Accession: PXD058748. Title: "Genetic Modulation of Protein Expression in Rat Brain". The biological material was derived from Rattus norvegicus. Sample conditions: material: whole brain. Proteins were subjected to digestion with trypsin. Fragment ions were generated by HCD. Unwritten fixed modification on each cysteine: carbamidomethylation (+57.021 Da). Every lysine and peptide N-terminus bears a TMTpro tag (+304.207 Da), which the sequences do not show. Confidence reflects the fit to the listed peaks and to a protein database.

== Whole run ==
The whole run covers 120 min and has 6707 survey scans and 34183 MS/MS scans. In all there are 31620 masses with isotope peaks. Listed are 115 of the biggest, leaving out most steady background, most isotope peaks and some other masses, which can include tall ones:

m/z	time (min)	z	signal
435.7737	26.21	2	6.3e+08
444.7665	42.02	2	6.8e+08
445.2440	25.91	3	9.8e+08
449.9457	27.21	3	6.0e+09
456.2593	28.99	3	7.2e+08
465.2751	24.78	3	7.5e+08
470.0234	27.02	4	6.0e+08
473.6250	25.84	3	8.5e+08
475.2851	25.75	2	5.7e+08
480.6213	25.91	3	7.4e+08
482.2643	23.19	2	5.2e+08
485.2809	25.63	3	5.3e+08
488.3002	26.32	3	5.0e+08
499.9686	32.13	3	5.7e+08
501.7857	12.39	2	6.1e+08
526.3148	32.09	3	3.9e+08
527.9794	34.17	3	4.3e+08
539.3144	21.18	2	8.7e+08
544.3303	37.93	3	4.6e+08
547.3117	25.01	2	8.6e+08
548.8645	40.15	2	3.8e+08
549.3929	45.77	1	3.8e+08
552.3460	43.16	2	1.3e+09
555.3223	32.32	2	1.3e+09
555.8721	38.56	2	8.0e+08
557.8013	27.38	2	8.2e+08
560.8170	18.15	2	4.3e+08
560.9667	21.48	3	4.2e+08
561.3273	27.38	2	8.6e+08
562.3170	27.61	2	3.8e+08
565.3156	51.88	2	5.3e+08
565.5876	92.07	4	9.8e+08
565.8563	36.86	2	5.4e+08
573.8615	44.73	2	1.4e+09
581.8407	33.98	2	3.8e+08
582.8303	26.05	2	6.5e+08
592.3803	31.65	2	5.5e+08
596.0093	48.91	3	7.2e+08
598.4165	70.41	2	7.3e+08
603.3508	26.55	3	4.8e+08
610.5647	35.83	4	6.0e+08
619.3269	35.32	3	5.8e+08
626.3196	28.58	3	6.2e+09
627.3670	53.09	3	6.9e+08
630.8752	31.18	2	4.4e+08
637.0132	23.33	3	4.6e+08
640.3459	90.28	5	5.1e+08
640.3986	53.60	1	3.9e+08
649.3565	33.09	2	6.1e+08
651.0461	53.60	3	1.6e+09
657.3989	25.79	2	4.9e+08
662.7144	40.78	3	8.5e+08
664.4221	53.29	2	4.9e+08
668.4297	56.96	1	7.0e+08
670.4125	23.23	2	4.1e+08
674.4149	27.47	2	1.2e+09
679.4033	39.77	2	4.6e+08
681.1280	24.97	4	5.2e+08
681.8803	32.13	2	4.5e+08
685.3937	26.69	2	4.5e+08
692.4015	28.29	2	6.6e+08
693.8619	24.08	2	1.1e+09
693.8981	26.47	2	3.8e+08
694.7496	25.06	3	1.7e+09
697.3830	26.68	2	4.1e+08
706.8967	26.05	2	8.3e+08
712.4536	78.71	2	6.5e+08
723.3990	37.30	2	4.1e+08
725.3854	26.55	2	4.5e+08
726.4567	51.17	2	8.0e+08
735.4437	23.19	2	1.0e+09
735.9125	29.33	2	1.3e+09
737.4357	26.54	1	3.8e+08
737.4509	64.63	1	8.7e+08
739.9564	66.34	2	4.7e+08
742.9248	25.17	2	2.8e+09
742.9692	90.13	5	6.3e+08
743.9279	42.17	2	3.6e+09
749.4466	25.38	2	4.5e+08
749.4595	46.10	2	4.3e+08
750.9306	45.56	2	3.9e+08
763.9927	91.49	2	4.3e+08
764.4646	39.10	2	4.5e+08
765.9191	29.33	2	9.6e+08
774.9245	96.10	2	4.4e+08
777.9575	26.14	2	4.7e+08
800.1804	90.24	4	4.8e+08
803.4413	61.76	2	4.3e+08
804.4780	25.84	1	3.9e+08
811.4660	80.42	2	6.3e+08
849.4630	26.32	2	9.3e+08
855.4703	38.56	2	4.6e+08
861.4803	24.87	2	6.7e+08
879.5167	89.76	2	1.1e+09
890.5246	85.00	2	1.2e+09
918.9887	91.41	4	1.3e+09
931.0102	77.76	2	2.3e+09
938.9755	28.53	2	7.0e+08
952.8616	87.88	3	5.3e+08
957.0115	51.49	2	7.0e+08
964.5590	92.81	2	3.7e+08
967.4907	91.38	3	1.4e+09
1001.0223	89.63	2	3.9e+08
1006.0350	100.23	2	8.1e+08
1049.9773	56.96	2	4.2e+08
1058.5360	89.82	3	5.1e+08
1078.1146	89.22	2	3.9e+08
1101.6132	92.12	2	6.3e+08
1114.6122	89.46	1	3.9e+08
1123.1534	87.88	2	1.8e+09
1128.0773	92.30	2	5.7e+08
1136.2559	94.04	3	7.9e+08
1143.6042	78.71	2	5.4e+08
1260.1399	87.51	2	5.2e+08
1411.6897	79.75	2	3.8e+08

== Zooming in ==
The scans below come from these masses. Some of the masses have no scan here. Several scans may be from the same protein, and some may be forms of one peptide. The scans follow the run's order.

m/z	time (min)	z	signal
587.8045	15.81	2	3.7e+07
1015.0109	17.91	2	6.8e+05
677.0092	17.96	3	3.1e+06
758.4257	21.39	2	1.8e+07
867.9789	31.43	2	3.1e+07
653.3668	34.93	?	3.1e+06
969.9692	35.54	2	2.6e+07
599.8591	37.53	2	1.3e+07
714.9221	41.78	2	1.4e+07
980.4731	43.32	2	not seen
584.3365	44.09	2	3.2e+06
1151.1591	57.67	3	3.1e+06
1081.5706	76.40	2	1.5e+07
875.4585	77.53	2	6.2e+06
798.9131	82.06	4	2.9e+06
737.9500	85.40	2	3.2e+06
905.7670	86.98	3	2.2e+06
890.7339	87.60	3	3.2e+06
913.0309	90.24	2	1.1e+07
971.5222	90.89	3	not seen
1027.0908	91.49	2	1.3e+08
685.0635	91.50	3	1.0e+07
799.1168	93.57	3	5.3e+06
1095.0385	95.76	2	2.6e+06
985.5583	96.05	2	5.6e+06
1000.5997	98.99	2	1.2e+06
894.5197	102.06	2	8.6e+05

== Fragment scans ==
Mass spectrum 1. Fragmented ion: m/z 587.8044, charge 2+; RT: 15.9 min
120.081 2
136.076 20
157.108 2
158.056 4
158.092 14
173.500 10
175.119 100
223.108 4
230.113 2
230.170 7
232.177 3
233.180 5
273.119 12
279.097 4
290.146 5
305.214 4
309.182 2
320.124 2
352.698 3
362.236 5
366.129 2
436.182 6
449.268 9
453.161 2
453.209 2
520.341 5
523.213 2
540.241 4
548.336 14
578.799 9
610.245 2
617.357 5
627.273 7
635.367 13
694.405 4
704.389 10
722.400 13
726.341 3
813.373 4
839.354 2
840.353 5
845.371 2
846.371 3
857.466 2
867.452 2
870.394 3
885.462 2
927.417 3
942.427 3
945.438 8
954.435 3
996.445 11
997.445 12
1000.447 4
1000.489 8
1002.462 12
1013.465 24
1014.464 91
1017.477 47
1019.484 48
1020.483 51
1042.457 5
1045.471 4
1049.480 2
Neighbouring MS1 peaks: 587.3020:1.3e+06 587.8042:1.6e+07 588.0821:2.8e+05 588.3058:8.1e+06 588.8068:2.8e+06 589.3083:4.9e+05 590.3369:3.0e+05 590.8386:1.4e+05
Suggested sequence: GSVSSYDR
Confidence in the match: firm
Source protein: Protein kinase C and casein kinase substrate in neurons protein 1 (Pacsin1, Q9Z0W5)
Ions assigned: 175.12 (y1) | 136.08 (imm. Y) | 548.34 (b3) | 158.09 (y1-NH3) | 722.40 (b5) | 635.37 (b4) | 273.12 (y2-NH3) | 704.39 (b5-H2O) | 449.27 (b2) | 578.80 (precursor-H2O²⁺) | 1000.49 (b7) | 627.27 (y5) | 436.18 (y3-NH3) | 617.36 (b4-H2O) | 290.15 (y2) | 362.24 (b1) | 520.34 (a3) | 279.10 (int YD) | 305.21 (whole tag) | 694.41 (a5) | 813.37 (y7) | 540.24 (y4) | 726.34 (y6) | 157.11 (y1-H2O) | 885.46 (b6) | 523.21 (y4-NH3) | 453.16 (int SSYD) | 453.21 (y3) | 867.45 (b6-H2O) | 857.47 (a6) | 610.25 (y5-NH3) | 366.13 (int SYD)

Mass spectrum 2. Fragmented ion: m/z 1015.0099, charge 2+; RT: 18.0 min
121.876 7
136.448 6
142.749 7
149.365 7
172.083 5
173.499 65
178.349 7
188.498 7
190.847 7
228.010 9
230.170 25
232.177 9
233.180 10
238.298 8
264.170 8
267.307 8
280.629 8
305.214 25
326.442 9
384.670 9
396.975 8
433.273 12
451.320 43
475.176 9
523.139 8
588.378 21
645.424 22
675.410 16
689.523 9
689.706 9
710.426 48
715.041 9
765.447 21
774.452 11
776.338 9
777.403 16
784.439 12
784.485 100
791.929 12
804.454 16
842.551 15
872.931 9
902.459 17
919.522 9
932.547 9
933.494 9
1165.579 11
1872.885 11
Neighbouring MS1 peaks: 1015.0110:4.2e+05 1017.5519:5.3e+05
Suggested sequence: QTQDSMTEESHK
Confidence in the match: firm
Source protein: SPARC-like protein 1 (Sparcl1, P24054)
Ions assigned: 451.32 (y1) | 305.21 (whole tag) | 588.38 (y2) | 675.41 (y3) | 804.45 (y4) | 777.40 (b4) | 433.27 (b1) | 1165.58 (y7) | 933.49 (y5)

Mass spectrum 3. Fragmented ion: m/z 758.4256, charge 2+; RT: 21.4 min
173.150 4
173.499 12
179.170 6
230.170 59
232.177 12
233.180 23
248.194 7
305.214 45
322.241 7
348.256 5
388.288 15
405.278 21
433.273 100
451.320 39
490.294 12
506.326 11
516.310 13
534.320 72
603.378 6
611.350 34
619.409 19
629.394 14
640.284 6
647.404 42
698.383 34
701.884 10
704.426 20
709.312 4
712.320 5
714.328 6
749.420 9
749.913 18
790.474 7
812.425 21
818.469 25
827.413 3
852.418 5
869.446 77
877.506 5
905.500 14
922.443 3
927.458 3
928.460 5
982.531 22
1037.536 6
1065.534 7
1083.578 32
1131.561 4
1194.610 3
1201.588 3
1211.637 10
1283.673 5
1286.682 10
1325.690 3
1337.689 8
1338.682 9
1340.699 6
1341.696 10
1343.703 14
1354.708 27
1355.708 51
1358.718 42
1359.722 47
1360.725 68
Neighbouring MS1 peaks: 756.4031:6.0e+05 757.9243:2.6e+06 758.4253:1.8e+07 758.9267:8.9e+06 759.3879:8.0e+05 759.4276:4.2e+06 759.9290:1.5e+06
Suggested sequence: QTIGNSCK
Confidence in the match: firm
Source protein: Eukaryotic translation initiation factor 5 (Eif5, Q07205)
Ions assigned: 433.27 (b1) | 869.45 (y5) | 534.32 (b2) | 305.21 (whole tag) | 647.40 (b3) | 451.32 (y1) | 698.38 (y3) | 611.35 (y2) | 1083.58 (y7) | 818.47 (b5) | 982.53 (y6) | 405.28 (a1) | 812.43 (y4) | 704.43 (b4) | 619.41 (a3) | 749.91 (precursor-NH3²⁺) | 905.50 (b6) | 629.39 (b3-H2O) | 516.31 (b2-H2O) | 506.33 (a2) | 749.42 (precursor-H2O²⁺) | 1065.53 (b7) | 790.47 (a5) | 1037.54 (a7) | 877.51 (a6) | 852.42 (y5-NH3)

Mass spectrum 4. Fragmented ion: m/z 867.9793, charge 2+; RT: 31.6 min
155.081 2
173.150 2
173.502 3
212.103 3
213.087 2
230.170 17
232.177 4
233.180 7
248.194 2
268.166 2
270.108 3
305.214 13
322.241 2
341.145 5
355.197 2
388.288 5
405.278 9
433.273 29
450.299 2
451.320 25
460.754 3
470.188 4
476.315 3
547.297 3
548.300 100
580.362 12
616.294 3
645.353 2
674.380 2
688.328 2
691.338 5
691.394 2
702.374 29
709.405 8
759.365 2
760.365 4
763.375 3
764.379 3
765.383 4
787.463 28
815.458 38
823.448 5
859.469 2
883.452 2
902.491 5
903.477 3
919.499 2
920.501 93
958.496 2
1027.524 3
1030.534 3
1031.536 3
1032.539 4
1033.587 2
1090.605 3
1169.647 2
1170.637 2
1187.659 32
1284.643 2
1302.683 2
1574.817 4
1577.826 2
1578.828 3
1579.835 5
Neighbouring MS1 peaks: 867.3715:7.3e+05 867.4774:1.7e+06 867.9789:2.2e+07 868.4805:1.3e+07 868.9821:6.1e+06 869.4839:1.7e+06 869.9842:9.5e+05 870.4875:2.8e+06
Suggested sequence: QDPGIPNEEK
Confidence in the match: firm
Source protein: SPARC-like protein 1 (Sparcl1, P24054)
Ions assigned: 548.30 (b2) | 920.50 (y5) | 815.46 (b5) | 1187.66 (y8) | 702.37 (b4) | 433.27 (b1) | 787.46 (a5) | 451.32 (y1) | 305.21 (whole tag) | 580.36 (y2) | 405.28 (a1) | 709.41 (y3) | 341.15 (int PNE) | 902.49 (y5-H2O) | 823.45 (y4) | 470.19 (int PNEE) | 460.75 (y5²⁺) | 270.11 (int DPG) | 903.48 (y5-NH3) | 212.10 (int PN) | 1090.61 (y7) | 1170.64 (y8-NH3) | 674.38 (a4) | 1033.59 (y6) | 1302.68 (y9) | 1284.64 (b9) | 155.08 (int PG) | 691.39 (y3-H2O) | 645.35 (b3) | 859.47 (precursor-NH3²⁺) | 268.17 (int PGI) | 1169.65 (y8-H2O) | 213.09 (int DP)

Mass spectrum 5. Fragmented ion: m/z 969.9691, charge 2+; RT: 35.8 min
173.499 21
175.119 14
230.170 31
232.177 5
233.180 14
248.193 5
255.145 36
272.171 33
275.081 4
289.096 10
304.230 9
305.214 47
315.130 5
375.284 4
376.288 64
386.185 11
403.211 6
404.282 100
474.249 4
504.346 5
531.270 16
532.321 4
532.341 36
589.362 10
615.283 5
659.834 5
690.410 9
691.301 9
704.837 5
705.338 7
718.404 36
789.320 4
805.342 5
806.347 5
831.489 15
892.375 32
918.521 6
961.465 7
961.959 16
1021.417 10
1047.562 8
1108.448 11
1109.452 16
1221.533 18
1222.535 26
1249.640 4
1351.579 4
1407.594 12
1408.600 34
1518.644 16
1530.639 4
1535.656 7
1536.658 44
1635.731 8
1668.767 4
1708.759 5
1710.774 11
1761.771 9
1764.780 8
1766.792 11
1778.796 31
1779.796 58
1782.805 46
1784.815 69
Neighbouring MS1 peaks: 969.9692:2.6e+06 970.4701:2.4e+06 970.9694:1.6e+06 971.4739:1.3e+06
Suggested sequence: VQGELSESNCGAMPR
Confidence in the match: firm
Source protein: Contactin-associated protein 1 (Cntnap1, P97846)
Ions assigned: 404.28 (b1) | 376.29 (a1) | 305.21 (whole tag) | 718.40 (b4) | 532.34 (b2) | 255.15 (y2-NH3) | 272.17 (y2) | 892.38 (y8) | 1222.54 (y11 13C) | 1221.53 (y11) | 531.27 (y5) | 831.49 (b5) | 175.12 (y1) | 1407.59 (y13) | 386.19 (y3-NH3) | 1108.45 (y10) | 289.10 (int CGA) | 1021.42 (y9) | 589.36 (b3) | 690.41 (a4) | 691.30 (y6) | 1047.56 (b7) | 961.47 (precursor-NH3²⁺) | 1535.66 (y14) | 403.21 (y3) | 918.52 (b6) | 315.13 (int QGE) | 504.35 (a2) | 806.35 (y7 13C) | 805.34 (y7) | 474.25 (y4) | 275.08 (int NC)

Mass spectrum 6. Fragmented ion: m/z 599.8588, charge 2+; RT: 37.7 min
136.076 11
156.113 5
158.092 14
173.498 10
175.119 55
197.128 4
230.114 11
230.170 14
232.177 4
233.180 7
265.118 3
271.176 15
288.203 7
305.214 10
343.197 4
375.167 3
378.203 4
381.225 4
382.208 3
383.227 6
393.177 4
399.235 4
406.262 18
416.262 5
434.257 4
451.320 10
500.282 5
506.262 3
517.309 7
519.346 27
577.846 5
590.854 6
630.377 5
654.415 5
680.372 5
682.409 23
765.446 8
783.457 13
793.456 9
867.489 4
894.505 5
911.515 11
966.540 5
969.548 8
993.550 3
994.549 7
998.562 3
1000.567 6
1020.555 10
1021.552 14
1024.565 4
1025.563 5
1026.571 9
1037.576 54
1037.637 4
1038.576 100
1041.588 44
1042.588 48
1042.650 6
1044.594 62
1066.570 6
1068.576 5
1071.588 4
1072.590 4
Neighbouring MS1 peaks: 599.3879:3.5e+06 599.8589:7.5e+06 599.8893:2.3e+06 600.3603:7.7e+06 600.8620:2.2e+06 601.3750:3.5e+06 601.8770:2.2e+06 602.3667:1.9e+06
Suggested sequence: TLYTQIR
Confidence in the match: firm
Source protein: COP9 signalosome complex subunit 1 (Gps1, P97834)
Ions assigned: 175.12 (y1) | 519.35 (b2) | 682.41 (b3) | 406.26 (b1) | 271.18 (y2-NH3) | 158.09 (y1-NH3) | 783.46 (b4) | 911.52 (b5) | 136.08 (imm. Y) | 305.21 (whole tag) | 793.46 (y6) | 765.45 (b4-H2O) | 288.20 (y2) | 517.31 (y4) | 590.85 (precursor-H2O²⁺) | 500.28 (y4-NH3) | 680.37 (y5) | 416.26 (y3) | 654.42 (a3) | 399.24 (y3-NH3) | 343.20 (int TQI) | 378.20 (int LYT) | 393.18 (int YTQ) | 506.26 (int LYTQ) | 375.17 (int YTQ-H2O)

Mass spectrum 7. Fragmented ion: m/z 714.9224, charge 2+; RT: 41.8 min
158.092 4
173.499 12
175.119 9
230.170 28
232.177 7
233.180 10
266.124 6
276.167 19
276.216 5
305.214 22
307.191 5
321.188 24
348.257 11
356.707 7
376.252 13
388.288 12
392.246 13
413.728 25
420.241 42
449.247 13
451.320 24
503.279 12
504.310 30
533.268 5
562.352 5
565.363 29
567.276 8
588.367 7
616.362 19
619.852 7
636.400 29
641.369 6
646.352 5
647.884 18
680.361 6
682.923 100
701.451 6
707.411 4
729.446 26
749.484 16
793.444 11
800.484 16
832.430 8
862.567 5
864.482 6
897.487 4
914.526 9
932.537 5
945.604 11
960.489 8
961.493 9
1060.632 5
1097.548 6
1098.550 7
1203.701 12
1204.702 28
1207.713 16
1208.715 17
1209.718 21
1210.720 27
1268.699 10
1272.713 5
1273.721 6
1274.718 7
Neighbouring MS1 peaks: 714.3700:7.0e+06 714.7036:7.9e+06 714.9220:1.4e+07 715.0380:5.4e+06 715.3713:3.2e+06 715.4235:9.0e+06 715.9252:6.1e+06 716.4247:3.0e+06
Suggested sequence: DM(ox)LLANK
Confidence in the match: firm
Source protein: Large ribosomal subunit protein uL10 (Rplp0, P19945)
Ions assigned: 682.92 (precursor-CH4SO²⁺) | 420.24 (b1) | 565.36 (y2) | 636.40 (y3) | 729.45 (b4-CH4SO) | 451.32 (y1) | 305.21 (whole tag) | 616.36 (b3-CH4SO) | 800.48 (b5-CH4SO) | 749.48 (y4) | 392.25 (a1) | 503.28 (b2-CH4SO) | 945.60 (y6-CH4SO) | 793.44 (b4) | 914.53 (b6-CH4SO) | 961.49 (b6-NH3) | 567.28 (b2) | 680.36 (b3) | 864.48 (b5) | 862.57 (y5)

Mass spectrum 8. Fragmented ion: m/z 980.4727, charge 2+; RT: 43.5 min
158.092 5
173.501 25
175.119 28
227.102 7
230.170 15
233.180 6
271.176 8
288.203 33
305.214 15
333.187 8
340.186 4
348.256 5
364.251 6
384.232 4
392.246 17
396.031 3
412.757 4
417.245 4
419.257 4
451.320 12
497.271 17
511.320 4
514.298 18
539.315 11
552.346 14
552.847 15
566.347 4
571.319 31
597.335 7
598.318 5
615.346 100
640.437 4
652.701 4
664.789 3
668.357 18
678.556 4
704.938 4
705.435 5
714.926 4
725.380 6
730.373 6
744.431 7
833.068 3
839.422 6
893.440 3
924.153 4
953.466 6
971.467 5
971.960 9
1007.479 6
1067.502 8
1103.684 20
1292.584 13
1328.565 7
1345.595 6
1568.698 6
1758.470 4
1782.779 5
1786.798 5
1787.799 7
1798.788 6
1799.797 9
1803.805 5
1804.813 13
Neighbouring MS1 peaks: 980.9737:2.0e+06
Suggested sequence: SFEGNNNYDTPELR
Confidence in the match: firm
Source protein: Neuropilin-1 (Nrp1, Q9QWJ9)
Ions assigned: 615.35 (y5) | 288.20 (y2) | 175.12 (y1) | 514.30 (y4) | 668.36 (b3) | 392.25 (b1) | 497.27 (y4-NH3) | 305.21 (whole tag) | 1292.58 (y11) | 539.32 (b2) | 971.96 (precursor-NH3²⁺) | 271.18 (y2-NH3) | 1067.50 (b7) | 1328.57 (b9-NH3) | 597.34 (y5-H2O) | 227.10 (int PE) | 1345.60 (b9) | 725.38 (b4) | 730.37 (y6) | 364.25 (a1) | 1568.70 (y13) | 953.47 (b6) | 839.42 (b5) | 1007.48 (y8) | 971.47 (precursor-H2O²⁺) | 598.32 (y5-NH3) | 158.09 (y1-NH3) | 511.32 (a2) | 340.19 (int PEL) | 417.25 (y3) | 893.44 (y7)

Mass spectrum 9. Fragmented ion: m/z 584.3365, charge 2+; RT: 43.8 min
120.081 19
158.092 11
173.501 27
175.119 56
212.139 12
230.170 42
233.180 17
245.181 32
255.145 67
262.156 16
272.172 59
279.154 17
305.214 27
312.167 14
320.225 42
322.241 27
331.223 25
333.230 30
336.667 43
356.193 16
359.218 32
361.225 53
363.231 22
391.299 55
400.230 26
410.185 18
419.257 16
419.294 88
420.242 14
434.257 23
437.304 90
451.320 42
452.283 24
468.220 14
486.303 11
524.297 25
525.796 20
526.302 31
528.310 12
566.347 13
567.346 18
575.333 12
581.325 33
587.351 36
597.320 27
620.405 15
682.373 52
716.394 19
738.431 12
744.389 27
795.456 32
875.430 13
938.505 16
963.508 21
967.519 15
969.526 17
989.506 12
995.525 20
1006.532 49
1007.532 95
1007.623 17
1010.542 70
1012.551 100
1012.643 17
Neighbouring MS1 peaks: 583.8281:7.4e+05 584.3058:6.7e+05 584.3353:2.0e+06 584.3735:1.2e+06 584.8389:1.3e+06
Suggested sequence: FETLTPR
Confidence in the match: firm
Source protein: Dual E2 ubiquitin-conjugating enzyme/E3 ubiquitin-protein ligase BIRC6 (Birc6, A0A0G2JZ53)
Ions assigned: 255.15 (y2-NH3) | 272.17 (y2) | 175.12 (y1) | 682.37 (b3) | 587.35 (y5) | 581.33 (b2) | 795.46 (b4) | 305.21 (whole tag) | 452.28 (b1) | 716.39 (y6) | 120.08 (imm. F) | 356.19 (y3-NH3) | 575.33 (precursor-H2O²⁺) | 158.09 (y1-NH3) | 486.30 (y4)

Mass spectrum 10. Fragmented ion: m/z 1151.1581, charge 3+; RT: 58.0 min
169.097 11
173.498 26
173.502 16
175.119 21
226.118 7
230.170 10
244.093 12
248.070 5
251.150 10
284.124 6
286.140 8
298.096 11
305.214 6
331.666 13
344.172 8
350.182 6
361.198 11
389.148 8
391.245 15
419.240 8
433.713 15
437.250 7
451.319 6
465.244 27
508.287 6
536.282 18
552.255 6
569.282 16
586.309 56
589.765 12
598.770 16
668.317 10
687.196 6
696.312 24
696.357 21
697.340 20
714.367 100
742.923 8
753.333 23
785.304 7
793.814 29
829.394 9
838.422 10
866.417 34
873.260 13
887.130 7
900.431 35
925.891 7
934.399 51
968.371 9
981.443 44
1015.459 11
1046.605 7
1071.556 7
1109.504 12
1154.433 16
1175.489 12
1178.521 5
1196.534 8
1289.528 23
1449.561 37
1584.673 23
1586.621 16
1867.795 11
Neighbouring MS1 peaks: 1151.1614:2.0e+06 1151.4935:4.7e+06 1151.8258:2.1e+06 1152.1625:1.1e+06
Suggested sequence: CACGLDQSCIDPALHCNCDADQPQWR
Confidence in the match: firm
Source protein: Contactin-associated protein 1 (Cntnap1, P97846)
Ions assigned: 714.37 (y5) | 586.31 (y4) | 934.40 (y15²⁺) | 981.44 (b6) | 1449.56 (y11) | 900.43 (y7) | 866.42 (b5) | 793.81 (y12²⁺) | 465.24 (b1) | 696.31 (b3) | 753.33 (b4) | 1289.53 (y10) | 1584.67 (b11) | 175.12 (y1) | 697.34 (y5-NH3) | 536.28 (b2) | 569.28 (y4-NH3) | 1586.62 (y12) | 1109.50 (b7) | 244.09 (int DQ) | 1175.49 (y9) | 361.20 (y2) | 169.10 (int PA) | 298.10 (int HC) | 1015.46 (y8) | 1867.80 (y15) | 838.42 (a5) | 251.15 (int LH) | 668.32 (a3) | 829.39 (y6) | 344.17 (y2-NH3) | 286.14 (int GLD) | 419.24 (int PALH) | 1196.53 (b8) | 389.15 (int CID) | 925.89 (y15-NH3²⁺) | 226.12 (int QP) | 437.25 (a1) | 785.30 (y12-NH3²⁺) | 284.12 (int DPA) | 305.21 (whole tag) | 508.29 (a2) | 1178.52 (b8-H2O) | 248.07 (int SC)

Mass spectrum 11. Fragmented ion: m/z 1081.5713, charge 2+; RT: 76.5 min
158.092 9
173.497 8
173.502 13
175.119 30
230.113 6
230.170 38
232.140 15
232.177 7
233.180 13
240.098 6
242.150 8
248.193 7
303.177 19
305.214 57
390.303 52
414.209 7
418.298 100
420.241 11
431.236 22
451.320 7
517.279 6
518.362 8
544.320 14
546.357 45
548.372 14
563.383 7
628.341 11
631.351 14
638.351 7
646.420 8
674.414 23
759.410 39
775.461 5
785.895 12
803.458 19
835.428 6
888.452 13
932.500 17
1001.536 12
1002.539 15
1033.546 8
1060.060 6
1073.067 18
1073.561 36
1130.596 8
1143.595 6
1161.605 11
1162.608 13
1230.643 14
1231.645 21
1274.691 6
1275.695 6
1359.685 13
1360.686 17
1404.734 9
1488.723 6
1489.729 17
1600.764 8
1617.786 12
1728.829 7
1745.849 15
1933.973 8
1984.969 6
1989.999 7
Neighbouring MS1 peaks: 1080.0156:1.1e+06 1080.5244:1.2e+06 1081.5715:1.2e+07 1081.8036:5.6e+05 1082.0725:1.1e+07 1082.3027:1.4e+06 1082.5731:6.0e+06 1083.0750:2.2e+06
Suggested sequence: LQQEETQLEQSIQAGR
Confidence in the match: firm
Source protein: Epidermal growth factor receptor substrate 15-like 1 (Eps15l1, A0A8I6A726)
Ions assigned: 418.30 (b1) | 305.21 (whole tag) | 390.30 (a1) | 546.36 (b2) | 759.41 (y7) | 1073.56 (precursor-NH3²⁺ 13C) | 175.12 (y1) | 674.41 (b3) | 431.24 (y4) | 803.46 (b4) | 303.18 (y3) | 1073.07 (precursor-NH3²⁺) | 932.50 (b5) | 1360.69 (y12 13C) | 1002.54 (y9 13C) | 232.14 (y2) | 544.32 (y5) | 1230.64 (y11) | 631.35 (y6) | 1162.61 (b7 13C) | 1359.69 (y12) | 888.45 (y8) | 1001.54 (y9) | 1161.61 (b7) | 158.09 (y1-NH3) | 1033.55 (b6) | 646.42 (a3) | 242.15 (int QL) | 518.36 (a2) | 414.21 (y4-NH3) | 1275.70 (b8 13C) | 1488.72 (y13) | 1274.69 (b8) | 1143.60 (b7-H2O) | 230.11 (int TQ) | 775.46 (a4)

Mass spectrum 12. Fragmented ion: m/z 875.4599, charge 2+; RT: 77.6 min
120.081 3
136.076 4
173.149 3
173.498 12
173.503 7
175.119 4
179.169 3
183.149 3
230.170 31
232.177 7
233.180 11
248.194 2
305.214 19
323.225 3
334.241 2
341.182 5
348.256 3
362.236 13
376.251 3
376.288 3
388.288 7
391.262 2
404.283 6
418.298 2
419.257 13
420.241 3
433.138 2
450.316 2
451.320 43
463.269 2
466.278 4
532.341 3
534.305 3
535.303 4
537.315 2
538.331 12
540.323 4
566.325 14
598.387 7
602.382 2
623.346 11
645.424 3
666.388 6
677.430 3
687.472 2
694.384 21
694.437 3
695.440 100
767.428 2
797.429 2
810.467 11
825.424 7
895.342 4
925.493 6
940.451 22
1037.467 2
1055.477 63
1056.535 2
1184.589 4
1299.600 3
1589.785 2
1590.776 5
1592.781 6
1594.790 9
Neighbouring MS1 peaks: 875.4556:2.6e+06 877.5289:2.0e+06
Suggested sequence: GGFGAMDDPFK
Confidence in the match: firm
Source protein: Epidermal growth factor receptor substrate 15-like 1 (Eps15l1, A0A8I6A726)
Ions assigned: 695.44 (y3) | 1055.48 (b8) | 451.32 (y1) | 940.45 (b7) | 694.38 (b5) | 305.21 (whole tag) | 566.33 (b3) | 419.26 (b2) | 362.24 (b1) | 538.33 (a3) | 810.47 (y4) | 623.35 (b4) | 598.39 (y2) | 825.42 (b6) | 925.49 (y5) | 666.39 (a5) | 1184.59 (y8) | 1299.60 (b10) | 120.08 (imm. F) | 677.43 (y3-H2O) | 1056.54 (y6) | 1037.47 (b8-H2O) | 334.24 (a1) | 391.26 (a2) | 433.14 (int AMDD) | 797.43 (a6)

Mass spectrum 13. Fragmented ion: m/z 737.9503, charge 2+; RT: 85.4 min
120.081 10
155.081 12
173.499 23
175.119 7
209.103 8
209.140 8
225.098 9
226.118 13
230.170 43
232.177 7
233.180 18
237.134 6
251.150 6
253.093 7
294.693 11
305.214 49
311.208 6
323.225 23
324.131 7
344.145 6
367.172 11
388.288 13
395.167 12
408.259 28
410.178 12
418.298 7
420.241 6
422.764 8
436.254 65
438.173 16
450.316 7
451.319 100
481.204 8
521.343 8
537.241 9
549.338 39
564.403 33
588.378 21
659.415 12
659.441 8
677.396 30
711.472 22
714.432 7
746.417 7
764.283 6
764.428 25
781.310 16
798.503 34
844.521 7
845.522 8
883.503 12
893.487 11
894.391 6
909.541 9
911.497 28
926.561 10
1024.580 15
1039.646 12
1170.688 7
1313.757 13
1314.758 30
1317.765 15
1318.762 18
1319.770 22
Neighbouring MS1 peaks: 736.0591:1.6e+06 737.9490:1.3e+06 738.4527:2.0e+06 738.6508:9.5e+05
Suggested sequence: MLQSFIK
Confidence in the match: firm
Source protein: ATP synthase subunit ATP5MPL, mitochondrial (Atp5mpl, D3Z9R8)
Ions assigned: 451.32 (y1) | 436.25 (b1) | 305.21 (whole tag) | 549.34 (b2) | 798.50 (y4) | 564.40 (y2) | 677.40 (b3) | 408.26 (a1) | 911.50 (b5) | 764.43 (b4) | 711.47 (y3) | 1024.58 (b6) | 883.50 (a5) | 1039.65 (y6) | 893.49 (b5-H2O) | 926.56 (y5) | 120.08 (imm. F) | 909.54 (y5-NH3) | 521.34 (a2) | 746.42 (b4-H2O)

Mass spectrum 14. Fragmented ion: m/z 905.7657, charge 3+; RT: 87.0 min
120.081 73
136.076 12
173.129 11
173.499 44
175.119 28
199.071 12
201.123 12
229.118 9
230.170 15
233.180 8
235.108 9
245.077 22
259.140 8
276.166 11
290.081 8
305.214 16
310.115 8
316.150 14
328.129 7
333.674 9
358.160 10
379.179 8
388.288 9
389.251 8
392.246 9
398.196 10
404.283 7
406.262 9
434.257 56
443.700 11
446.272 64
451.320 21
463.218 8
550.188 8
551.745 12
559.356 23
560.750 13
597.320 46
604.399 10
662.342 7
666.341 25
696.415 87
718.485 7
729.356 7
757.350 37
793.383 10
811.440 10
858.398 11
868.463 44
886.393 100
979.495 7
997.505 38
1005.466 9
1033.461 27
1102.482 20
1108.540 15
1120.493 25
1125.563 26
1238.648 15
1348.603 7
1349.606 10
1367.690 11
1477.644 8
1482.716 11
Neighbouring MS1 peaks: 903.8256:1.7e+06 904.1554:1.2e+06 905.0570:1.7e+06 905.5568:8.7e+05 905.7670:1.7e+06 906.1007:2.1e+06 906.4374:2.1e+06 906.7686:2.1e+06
Suggested sequence: EYCEFSLDELQEGDHIGLTR
Confidence in the match: firm
Source protein: Neuralized-like protein 4 (Neurl4, D4A198)
Ions assigned: 886.39 (b4) | 696.42 (y6) | 120.08 (imm. F) | 446.27 (y4) | 434.26 (b1) | 597.32 (b2) | 868.46 (y8) | 997.51 (y9) | 757.35 (b3) | 175.12 (y1) | 1033.46 (b5) | 1125.56 (y10) | 1120.49 (b6) | 559.36 (y5) | 245.08 (int DE) | 1102.48 (b6-H2O) | 305.21 (whole tag) | 1238.65 (y11) | 1108.54 (y10-NH3) | 316.15 (int SLD) | 201.12 (int SL) | 136.08 (imm. Y) | 858.40 (a4) | 173.13 (int SL-CO) | 1367.69 (y12) | 1482.72 (y13) | 276.17 (y2) | 811.44 (y7) | 1349.61 (b8 13C) | 358.16 (int LDE) | 229.12 (int LD) | 235.11 (int FS) | 406.26 (a1) | 1005.47 (a5) | 290.08 (int CE) | 1477.64 (b9) | 310.12 (int GDH) | 463.22 (int FSLD) | 389.25 (y3) | 259.14 (y2-NH3) | 729.36 (a3) | 979.50 (y9-H2O) | 1348.60 (b8)

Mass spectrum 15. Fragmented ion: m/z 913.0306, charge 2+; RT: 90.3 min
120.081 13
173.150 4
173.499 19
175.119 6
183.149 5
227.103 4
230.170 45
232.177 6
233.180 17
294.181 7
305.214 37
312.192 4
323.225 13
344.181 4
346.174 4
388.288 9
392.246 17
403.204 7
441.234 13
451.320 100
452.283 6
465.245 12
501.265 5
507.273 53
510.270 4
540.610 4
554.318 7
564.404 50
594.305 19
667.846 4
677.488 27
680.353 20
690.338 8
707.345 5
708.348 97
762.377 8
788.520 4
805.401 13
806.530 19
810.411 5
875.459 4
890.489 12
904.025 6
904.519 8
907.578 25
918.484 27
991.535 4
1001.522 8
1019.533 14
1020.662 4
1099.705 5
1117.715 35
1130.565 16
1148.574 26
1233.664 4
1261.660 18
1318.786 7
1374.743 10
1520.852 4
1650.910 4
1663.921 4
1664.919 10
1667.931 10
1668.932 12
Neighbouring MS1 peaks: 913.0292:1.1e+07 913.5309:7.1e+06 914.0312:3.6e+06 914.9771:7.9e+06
Suggested sequence: SDSNPLTEILK
Confidence in the match: firm
Source protein: Splicing factor 45 (Rbm17, Q6AY02)
Ions assigned: 451.32 (y1) | 708.35 (b4) | 507.27 (b2) | 564.40 (y2) | 305.21 (whole tag) | 1117.72 (y7) | 677.49 (y3) | 918.48 (b6) | 1148.57 (b8) | 907.58 (y5) | 680.35 (a4) | 594.31 (b3) | 806.53 (y4) | 1261.66 (b9) | 392.25 (b1) | 1130.57 (b8-H2O) | 1019.53 (b7) | 441.23 (int PLTE) | 805.40 (b5) | 890.49 (a6) | 1374.74 (b10) | 1001.52 (b7-H2O) | 690.34 (b4-H2O) | 904.52 (precursor-NH3²⁺) | 294.18 (int PLT-H2O) | 554.32 (int PLTEI) | 1318.79 (y9) | 904.03 (precursor-H2O²⁺) | 1099.71 (y7-H2O) | 1020.66 (y6) | 312.19 (int PLT) | 788.52 (y4-H2O) | 991.54 (a7) | 344.18 (int LTE) | 1233.66 (a9)

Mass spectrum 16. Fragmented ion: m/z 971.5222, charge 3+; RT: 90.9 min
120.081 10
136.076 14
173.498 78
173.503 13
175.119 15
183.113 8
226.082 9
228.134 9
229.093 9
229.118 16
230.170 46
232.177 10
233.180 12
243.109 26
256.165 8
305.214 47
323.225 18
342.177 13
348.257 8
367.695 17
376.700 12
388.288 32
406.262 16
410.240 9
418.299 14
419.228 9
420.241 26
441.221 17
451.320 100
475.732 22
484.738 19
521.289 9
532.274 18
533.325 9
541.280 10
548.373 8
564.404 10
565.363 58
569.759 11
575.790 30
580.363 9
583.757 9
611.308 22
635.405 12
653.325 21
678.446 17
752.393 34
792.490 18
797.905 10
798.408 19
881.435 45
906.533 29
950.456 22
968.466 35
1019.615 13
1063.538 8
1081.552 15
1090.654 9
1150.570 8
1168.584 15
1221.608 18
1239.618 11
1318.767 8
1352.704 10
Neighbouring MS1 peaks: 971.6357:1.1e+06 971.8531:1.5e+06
Suggested sequence: TCSVESLSAINQVEALNNLNK
Confidence in the match: firm
Source protein: Dual E2 ubiquitin-conjugating enzyme/E3 ubiquitin-protein ligase BIRC6 (Birc6, A0A0G2JZ53)
Ions assigned: 451.32 (y1) | 565.36 (y2) | 305.21 (whole tag) | 881.44 (b5) | 968.47 (b6) | 752.39 (b4) | 906.53 (y5) | 243.11 (int NQ) | 950.46 (b6-H2O) | 653.33 (b3) | 1221.61 (b9-H2O) | 792.49 (y4) | 678.45 (y3) | 406.26 (b1) | 229.12 (int VE) | 1168.58 (b8) | 1081.55 (b7) | 1019.62 (y6) | 342.18 (int NQV) | 1239.62 (b9) | 1352.70 (b10) | 1090.65 (y7) | 228.13 (int IN) | 229.09 (int NN) | 1063.54 (b7-H2O) | 1150.57 (b8-H2O) | 1318.77 (y9)

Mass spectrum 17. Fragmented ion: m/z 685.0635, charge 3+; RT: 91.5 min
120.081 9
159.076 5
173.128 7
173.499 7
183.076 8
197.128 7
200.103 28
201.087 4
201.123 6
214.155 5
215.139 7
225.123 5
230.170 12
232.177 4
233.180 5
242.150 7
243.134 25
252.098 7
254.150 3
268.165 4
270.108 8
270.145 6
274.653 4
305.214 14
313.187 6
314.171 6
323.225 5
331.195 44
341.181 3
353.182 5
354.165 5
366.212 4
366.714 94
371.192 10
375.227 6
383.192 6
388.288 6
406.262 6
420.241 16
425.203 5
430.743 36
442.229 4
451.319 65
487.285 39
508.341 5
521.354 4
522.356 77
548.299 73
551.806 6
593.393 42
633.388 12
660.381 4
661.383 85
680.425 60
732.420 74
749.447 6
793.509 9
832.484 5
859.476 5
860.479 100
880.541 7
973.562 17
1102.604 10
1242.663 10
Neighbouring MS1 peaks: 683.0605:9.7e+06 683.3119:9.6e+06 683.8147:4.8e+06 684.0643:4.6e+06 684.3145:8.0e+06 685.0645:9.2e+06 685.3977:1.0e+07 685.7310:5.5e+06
Suggested sequence: DQIAQLEASLSAAK
Confidence in the match: firm
Source protein: Lamin-B1 (Lmnb1, P70615)
Ions assigned: 860.48 (b5) | 661.38 (b3) | 522.36 (y2) | 732.42 (b4) | 548.30 (b2) | 451.32 (y1) | 680.43 (y4) | 593.39 (y3) | 200.10 (int AQ) | 243.13 (int LE) | 973.56 (b6) | 420.24 (b1) | 305.21 (whole tag) | 633.39 (a3) | 371.19 (int QLE) | 1102.60 (b7) | 1242.66 (b9-H2O) | 793.51 (y5) | 183.08 (int EA-H2O) | 215.14 (int LE-CO) | 880.54 (y6) | 173.13 (int SL-CO) | 242.15 (int QI) | 314.17 (int LEA) | 313.19 (int QIA) | 201.12 (int SL) | 159.08 (int AS) | 353.18 (int QLE-H2O) | 832.48 (a5) | 214.16 (int QI-CO) | 225.12 (int LE-H2O) | 442.23 (int AQLE) | 201.09 (int EA)

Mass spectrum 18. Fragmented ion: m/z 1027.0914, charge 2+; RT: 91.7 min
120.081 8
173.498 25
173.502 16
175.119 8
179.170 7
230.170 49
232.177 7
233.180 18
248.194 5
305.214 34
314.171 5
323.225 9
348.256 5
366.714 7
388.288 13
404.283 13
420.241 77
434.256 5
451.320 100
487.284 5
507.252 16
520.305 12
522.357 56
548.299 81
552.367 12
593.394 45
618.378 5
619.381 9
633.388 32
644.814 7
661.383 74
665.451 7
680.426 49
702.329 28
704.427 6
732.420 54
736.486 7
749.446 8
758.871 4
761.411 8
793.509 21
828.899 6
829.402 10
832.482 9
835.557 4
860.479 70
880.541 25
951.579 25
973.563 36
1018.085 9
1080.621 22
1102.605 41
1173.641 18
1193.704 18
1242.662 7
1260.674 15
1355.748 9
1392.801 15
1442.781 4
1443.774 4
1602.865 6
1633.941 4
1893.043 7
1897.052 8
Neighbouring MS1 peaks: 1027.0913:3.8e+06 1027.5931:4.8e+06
Same neutral mass as scan 17, in a different charge state and at about the same time. Shared peaks include scan 17's b6, b7, y1, y2, y3, y4, y5 and y6.
Suggested sequence: DQIAQLEASLSAAK
Confidence in the match: firm
Source protein: Lamin-B1 (Lmnb1, P70615)
Ions assigned: 451.32 (y1) | 548.30 (b2) | 420.24 (b1) | 661.38 (b3) | 860.48 (b5) | 522.36 (y2) | 732.42 (b4) | 680.43 (y4) | 593.39 (y3) | 1102.61 (b7) | 973.56 (b6) | 305.21 (whole tag) | 633.39 (a3) | 951.58 (y7) | 880.54 (y6) | 1080.62 (y8) | 793.51 (y5) | 1193.70 (y9) | 1173.64 (b8) | 1392.80 (y11) | 1260.67 (b9) | 520.31 (a2) | 1018.09 (precursor-H2O²⁺) | 1355.75 (b10-H2O) | 832.48 (a5) | 1242.66 (b9-H2O) | 1602.87 (b13) | 704.43 (a4) | 314.17 (int LEA) | 1443.77 (b11-NH3) | 1633.94 (y13) | 1442.78 (b11-H2O)

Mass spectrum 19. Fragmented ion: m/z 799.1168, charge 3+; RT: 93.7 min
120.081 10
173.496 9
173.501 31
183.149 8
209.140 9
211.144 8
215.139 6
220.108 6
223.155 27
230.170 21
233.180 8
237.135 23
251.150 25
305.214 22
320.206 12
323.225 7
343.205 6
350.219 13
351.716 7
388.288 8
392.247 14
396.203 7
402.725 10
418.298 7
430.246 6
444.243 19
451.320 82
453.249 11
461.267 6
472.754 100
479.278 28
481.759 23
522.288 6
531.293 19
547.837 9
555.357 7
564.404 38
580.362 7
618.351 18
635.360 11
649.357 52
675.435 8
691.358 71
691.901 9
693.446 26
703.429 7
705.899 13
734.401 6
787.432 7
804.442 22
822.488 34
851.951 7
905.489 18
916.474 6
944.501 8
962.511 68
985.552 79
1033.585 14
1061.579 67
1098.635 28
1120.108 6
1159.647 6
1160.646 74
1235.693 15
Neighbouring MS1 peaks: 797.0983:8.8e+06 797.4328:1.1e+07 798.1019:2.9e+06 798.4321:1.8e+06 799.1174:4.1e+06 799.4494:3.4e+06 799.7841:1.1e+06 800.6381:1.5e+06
Suggested sequence: SSPDLTGVVHIYEELK
Confidence in the match: firm
Source protein: Target of myb1 like 2 membrane trafficking protein (Tom1l2, A0A8I5ZP70)
Ions assigned: 451.32 (y1) | 985.55 (y5) | 1160.65 (b9) | 691.36 (b4) | 962.51 (b7) | 1061.58 (b8) | 649.36 (b10²⁺) | 564.40 (y2) | 822.49 (y4) | 479.28 (b2) | 1098.64 (y6) | 223.16 (int HI-CO) | 693.45 (y3) | 251.15 (int HI) | 237.14 (int VH) | 804.44 (b5) | 305.21 (whole tag) | 618.35 (y7²⁺) | 905.49 (b6) | 1235.69 (y7) | 1033.59 (a8) | 392.25 (b1) | 705.90 (b11²⁺) | 350.22 (int VHI) | 209.14 (int VH-CO) | 675.44 (y3-H2O) | 944.50 (b7-H2O) | 851.95 (b13²⁺) | 787.43 (b12²⁺) | 461.27 (b2-H2O) | 215.14 (int LT) | 916.47 (b14²⁺)

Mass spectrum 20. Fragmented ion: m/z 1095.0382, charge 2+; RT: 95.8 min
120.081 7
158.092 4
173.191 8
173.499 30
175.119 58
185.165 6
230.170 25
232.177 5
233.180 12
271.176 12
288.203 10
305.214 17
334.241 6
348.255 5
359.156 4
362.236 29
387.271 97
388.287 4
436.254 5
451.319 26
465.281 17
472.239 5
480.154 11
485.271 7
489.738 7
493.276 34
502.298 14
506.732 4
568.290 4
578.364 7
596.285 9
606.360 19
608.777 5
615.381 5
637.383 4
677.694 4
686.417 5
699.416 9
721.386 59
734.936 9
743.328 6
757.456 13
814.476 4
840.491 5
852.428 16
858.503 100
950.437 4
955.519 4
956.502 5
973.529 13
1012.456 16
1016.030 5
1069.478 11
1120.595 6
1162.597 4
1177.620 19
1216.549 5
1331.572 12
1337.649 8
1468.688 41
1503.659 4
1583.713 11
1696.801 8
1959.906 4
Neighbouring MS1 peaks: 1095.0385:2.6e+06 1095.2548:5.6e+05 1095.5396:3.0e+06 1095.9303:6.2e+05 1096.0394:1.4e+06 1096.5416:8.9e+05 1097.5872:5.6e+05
Suggested sequence: GMLDMCGFDTAALDVIR
Confidence in the match: firm
Source protein: Ro60, Y RNA binding protein (Ro60, A0ABK0LK12)
Ions assigned: 858.50 (y8) | 387.27 (y3) | 721.39 (b4) | 175.12 (y1) | 1468.69 (y13) | 493.28 (b2) | 362.24 (b1) | 1177.62 (y11) | 606.36 (b3) | 305.21 (whole tag) | 465.28 (a2) | 852.43 (b5) | 1012.46 (b6) | 502.30 (y4) | 757.46 (y7) | 973.53 (y9) | 271.18 (y2-NH3) | 1331.57 (b9) | 1069.48 (b7) | 1583.71 (y14) | 480.15 (int CGFD) | 288.20 (y2) | 1337.65 (y12) | 1696.80 (y15) | 578.36 (a3) | 485.27 (y4-NH3) | 120.08 (imm. F) | 334.24 (a1) | 1120.60 (y10) | 686.42 (y6) | 615.38 (y5) | 840.49 (y8-H2O) | 1216.55 (b8) | 956.50 (y9-NH3) | 359.16 (int DTAA) | 158.09 (y1-NH3) | 1503.66 (b11) | 955.52 (y9-H2O)

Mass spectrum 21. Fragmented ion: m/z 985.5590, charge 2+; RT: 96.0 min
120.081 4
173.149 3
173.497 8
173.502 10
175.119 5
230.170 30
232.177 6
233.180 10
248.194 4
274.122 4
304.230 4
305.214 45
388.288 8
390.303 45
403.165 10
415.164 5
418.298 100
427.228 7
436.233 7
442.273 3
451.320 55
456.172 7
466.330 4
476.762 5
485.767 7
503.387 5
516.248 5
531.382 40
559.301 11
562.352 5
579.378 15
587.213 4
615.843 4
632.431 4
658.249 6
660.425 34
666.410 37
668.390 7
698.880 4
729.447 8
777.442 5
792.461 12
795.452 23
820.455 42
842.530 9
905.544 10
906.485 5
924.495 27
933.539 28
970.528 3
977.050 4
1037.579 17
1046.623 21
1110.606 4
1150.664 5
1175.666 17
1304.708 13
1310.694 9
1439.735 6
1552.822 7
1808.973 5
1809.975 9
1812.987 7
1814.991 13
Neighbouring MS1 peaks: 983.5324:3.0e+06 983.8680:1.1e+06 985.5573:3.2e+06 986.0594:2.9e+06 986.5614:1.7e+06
Suggested sequence: IIECIIEESQK
Confidence in the match: firm
Source protein: WD repeat-containing protein 44 (Wdr44, Q9R037)
Ions assigned: 418.30 (b1) | 451.32 (y1) | 390.30 (a1) | 305.21 (whole tag) | 820.46 (b4) | 531.38 (b2) | 666.41 (y3) | 660.43 (b3) | 933.54 (b5) | 924.50 (y5) | 795.45 (y4) | 1046.62 (b6) | 1037.58 (y6) | 1175.67 (b7) | 579.38 (y2) | 1304.71 (b8) | 792.46 (a4) | 905.54 (a5) | 403.17 (int IEC) | 1310.69 (y8) | 1552.82 (y10) | 1439.74 (y9) | 906.49 (y5-H2O) | 516.25 (int IECI) | 1150.66 (y7) | 562.35 (y2-NH3) | 503.39 (a2) | 777.44 (y4-H2O) | 274.12 (int CI) | 977.05 (precursor-NH3²⁺) | 632.43 (a3)

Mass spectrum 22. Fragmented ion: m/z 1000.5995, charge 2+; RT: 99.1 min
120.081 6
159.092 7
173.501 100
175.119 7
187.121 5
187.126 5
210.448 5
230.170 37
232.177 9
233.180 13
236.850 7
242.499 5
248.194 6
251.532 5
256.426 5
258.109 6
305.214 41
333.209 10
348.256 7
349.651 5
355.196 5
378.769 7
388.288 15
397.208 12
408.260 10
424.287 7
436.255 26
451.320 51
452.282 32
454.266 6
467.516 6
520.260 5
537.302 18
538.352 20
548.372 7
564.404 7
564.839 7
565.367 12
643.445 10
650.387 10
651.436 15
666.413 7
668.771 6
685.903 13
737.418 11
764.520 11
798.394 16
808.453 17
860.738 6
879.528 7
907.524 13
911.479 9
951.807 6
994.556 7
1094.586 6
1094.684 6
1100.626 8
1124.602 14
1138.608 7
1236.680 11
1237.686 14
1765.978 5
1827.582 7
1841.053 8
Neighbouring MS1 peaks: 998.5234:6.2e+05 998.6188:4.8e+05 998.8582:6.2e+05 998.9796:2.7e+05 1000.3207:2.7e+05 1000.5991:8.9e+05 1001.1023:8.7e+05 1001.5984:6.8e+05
Suggested sequence: MTLSAVSELILSK
Confidence in the match: firm
Source protein: Calcium dependent secretion activator 2 (Cadps2, A0A8I6GDI0)
Ions assigned: 451.32 (y1) | 305.21 (whole tag) | 436.26 (b1) | 538.35 (y2) | 537.30 (b2) | 808.45 (b5) | 651.44 (y3) | 1237.69 (b9 13C) | 907.52 (b6) | 1236.68 (b9) | 737.42 (b4) | 764.52 (y4) | 408.26 (a1) | 650.39 (b3) | 879.53 (a6) | 994.56 (b7)

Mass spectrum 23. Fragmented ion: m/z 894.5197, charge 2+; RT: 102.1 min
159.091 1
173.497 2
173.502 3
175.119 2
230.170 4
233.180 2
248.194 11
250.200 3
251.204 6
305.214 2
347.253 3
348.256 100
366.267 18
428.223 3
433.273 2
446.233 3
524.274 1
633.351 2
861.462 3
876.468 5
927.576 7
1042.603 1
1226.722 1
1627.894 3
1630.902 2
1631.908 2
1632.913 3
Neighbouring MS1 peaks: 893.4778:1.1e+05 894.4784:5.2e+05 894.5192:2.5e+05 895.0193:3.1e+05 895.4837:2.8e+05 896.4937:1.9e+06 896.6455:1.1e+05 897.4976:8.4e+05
Suggested sequence: QEAIDWLLGLAVR
Confidence in the match: good
Source protein: RNA transcription, translation and transport factor protein (Rtraf, Q6QI16)
Ions assigned: 927.58 (y8) | 861.46 (b5) | 175.12 (y1) | 305.21 (whole tag) | 633.35 (b3) | 433.27 (b1) | 1042.60 (y9) | 1226.72 (y11) | 159.09 (imm. W)

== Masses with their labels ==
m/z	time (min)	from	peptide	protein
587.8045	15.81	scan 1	GSVSSYDR	Pacsin1
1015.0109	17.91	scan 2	QTQDSMTEESHK	Sparcl1
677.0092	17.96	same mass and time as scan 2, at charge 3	QTQDSMTEESHK	Sparcl1
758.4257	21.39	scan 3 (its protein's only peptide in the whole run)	QTIGNSCK	Eif5 (rests on one peptide)
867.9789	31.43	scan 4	QDPGIPNEEK	Sparcl1
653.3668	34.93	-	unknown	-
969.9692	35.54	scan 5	VQGELSESNCGAMPR	Cntnap1
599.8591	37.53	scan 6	TLYTQIR	Gps1
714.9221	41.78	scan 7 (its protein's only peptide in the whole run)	DM(ox)LLANK	Rplp0 (rests on one peptide)
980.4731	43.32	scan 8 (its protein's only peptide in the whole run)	SFEGNNNYDTPELR	Nrp1 (rests on one peptide)
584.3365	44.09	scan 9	FETLTPR	Birc6
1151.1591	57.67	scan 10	CACGLDQSCIDPALHCNCDADQPQWR	Cntnap1
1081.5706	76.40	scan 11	LQQEETQLEQSIQAGR	Eps15l1
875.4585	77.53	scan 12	GGFGAMDDPFK	Eps15l1
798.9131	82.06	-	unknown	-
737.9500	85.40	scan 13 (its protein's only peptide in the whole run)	MLQSFIK	Atp5mpl (rests on one peptide)
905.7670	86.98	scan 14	EYCEFSLDELQEGDHIGLTR	Neurl4
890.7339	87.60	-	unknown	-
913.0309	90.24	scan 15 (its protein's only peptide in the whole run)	SDSNPLTEILK	Rbm17 (rests on one peptide)
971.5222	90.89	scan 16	TCSVESLSAINQVEALNNLNK	Birc6
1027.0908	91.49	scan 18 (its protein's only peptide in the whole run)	DQIAQLEASLSAAK	Lmnb1 (rests on one peptide)
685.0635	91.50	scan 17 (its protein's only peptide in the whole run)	DQIAQLEASLSAAK	Lmnb1 (rests on one peptide)
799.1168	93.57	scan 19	SSPDLTGVVHIYEELK	Tom1l2
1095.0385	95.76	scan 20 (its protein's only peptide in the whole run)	GMLDMCGFDTAALDVIR	Ro60 (rests on one peptide)
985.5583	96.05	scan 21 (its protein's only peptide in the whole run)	IIECIIEESQK	Wdr44 (rests on one peptide)
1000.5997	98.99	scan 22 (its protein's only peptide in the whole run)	MTLSAVSELILSK	Cadps2 (rests on one peptide)
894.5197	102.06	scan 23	QEAIDWLLGLAVR	Rtraf

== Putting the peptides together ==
- Scans 2 and 4: 2 peptides of SPARC-like protein 1 (Sparcl1, P24054). These scans cover residues 169-190 of its 634 residues.
- Scans 5 and 10: 2 peptides of Contactin-associated protein 1 (Cntnap1, P97846). These scans cover residues 716-741 and 1242-1256 of its 1381 residues.
- Scans 9 and 16: 2 peptides of Dual E2 ubiquitin-conjugating enzyme/E3 ubiquitin-protein ligase BIRC6 (Birc6, A0A0G2JZ53). These scans cover residues 811-831 and 1091-1097 of its 4949 residues.
- Scans 11 and 12: 2 peptides of Epidermal growth factor receptor substrate 15-like 1 (Eps15l1, A0A8I6A726). These scans cover residues 508-523 and 592-602 of its 925 residues.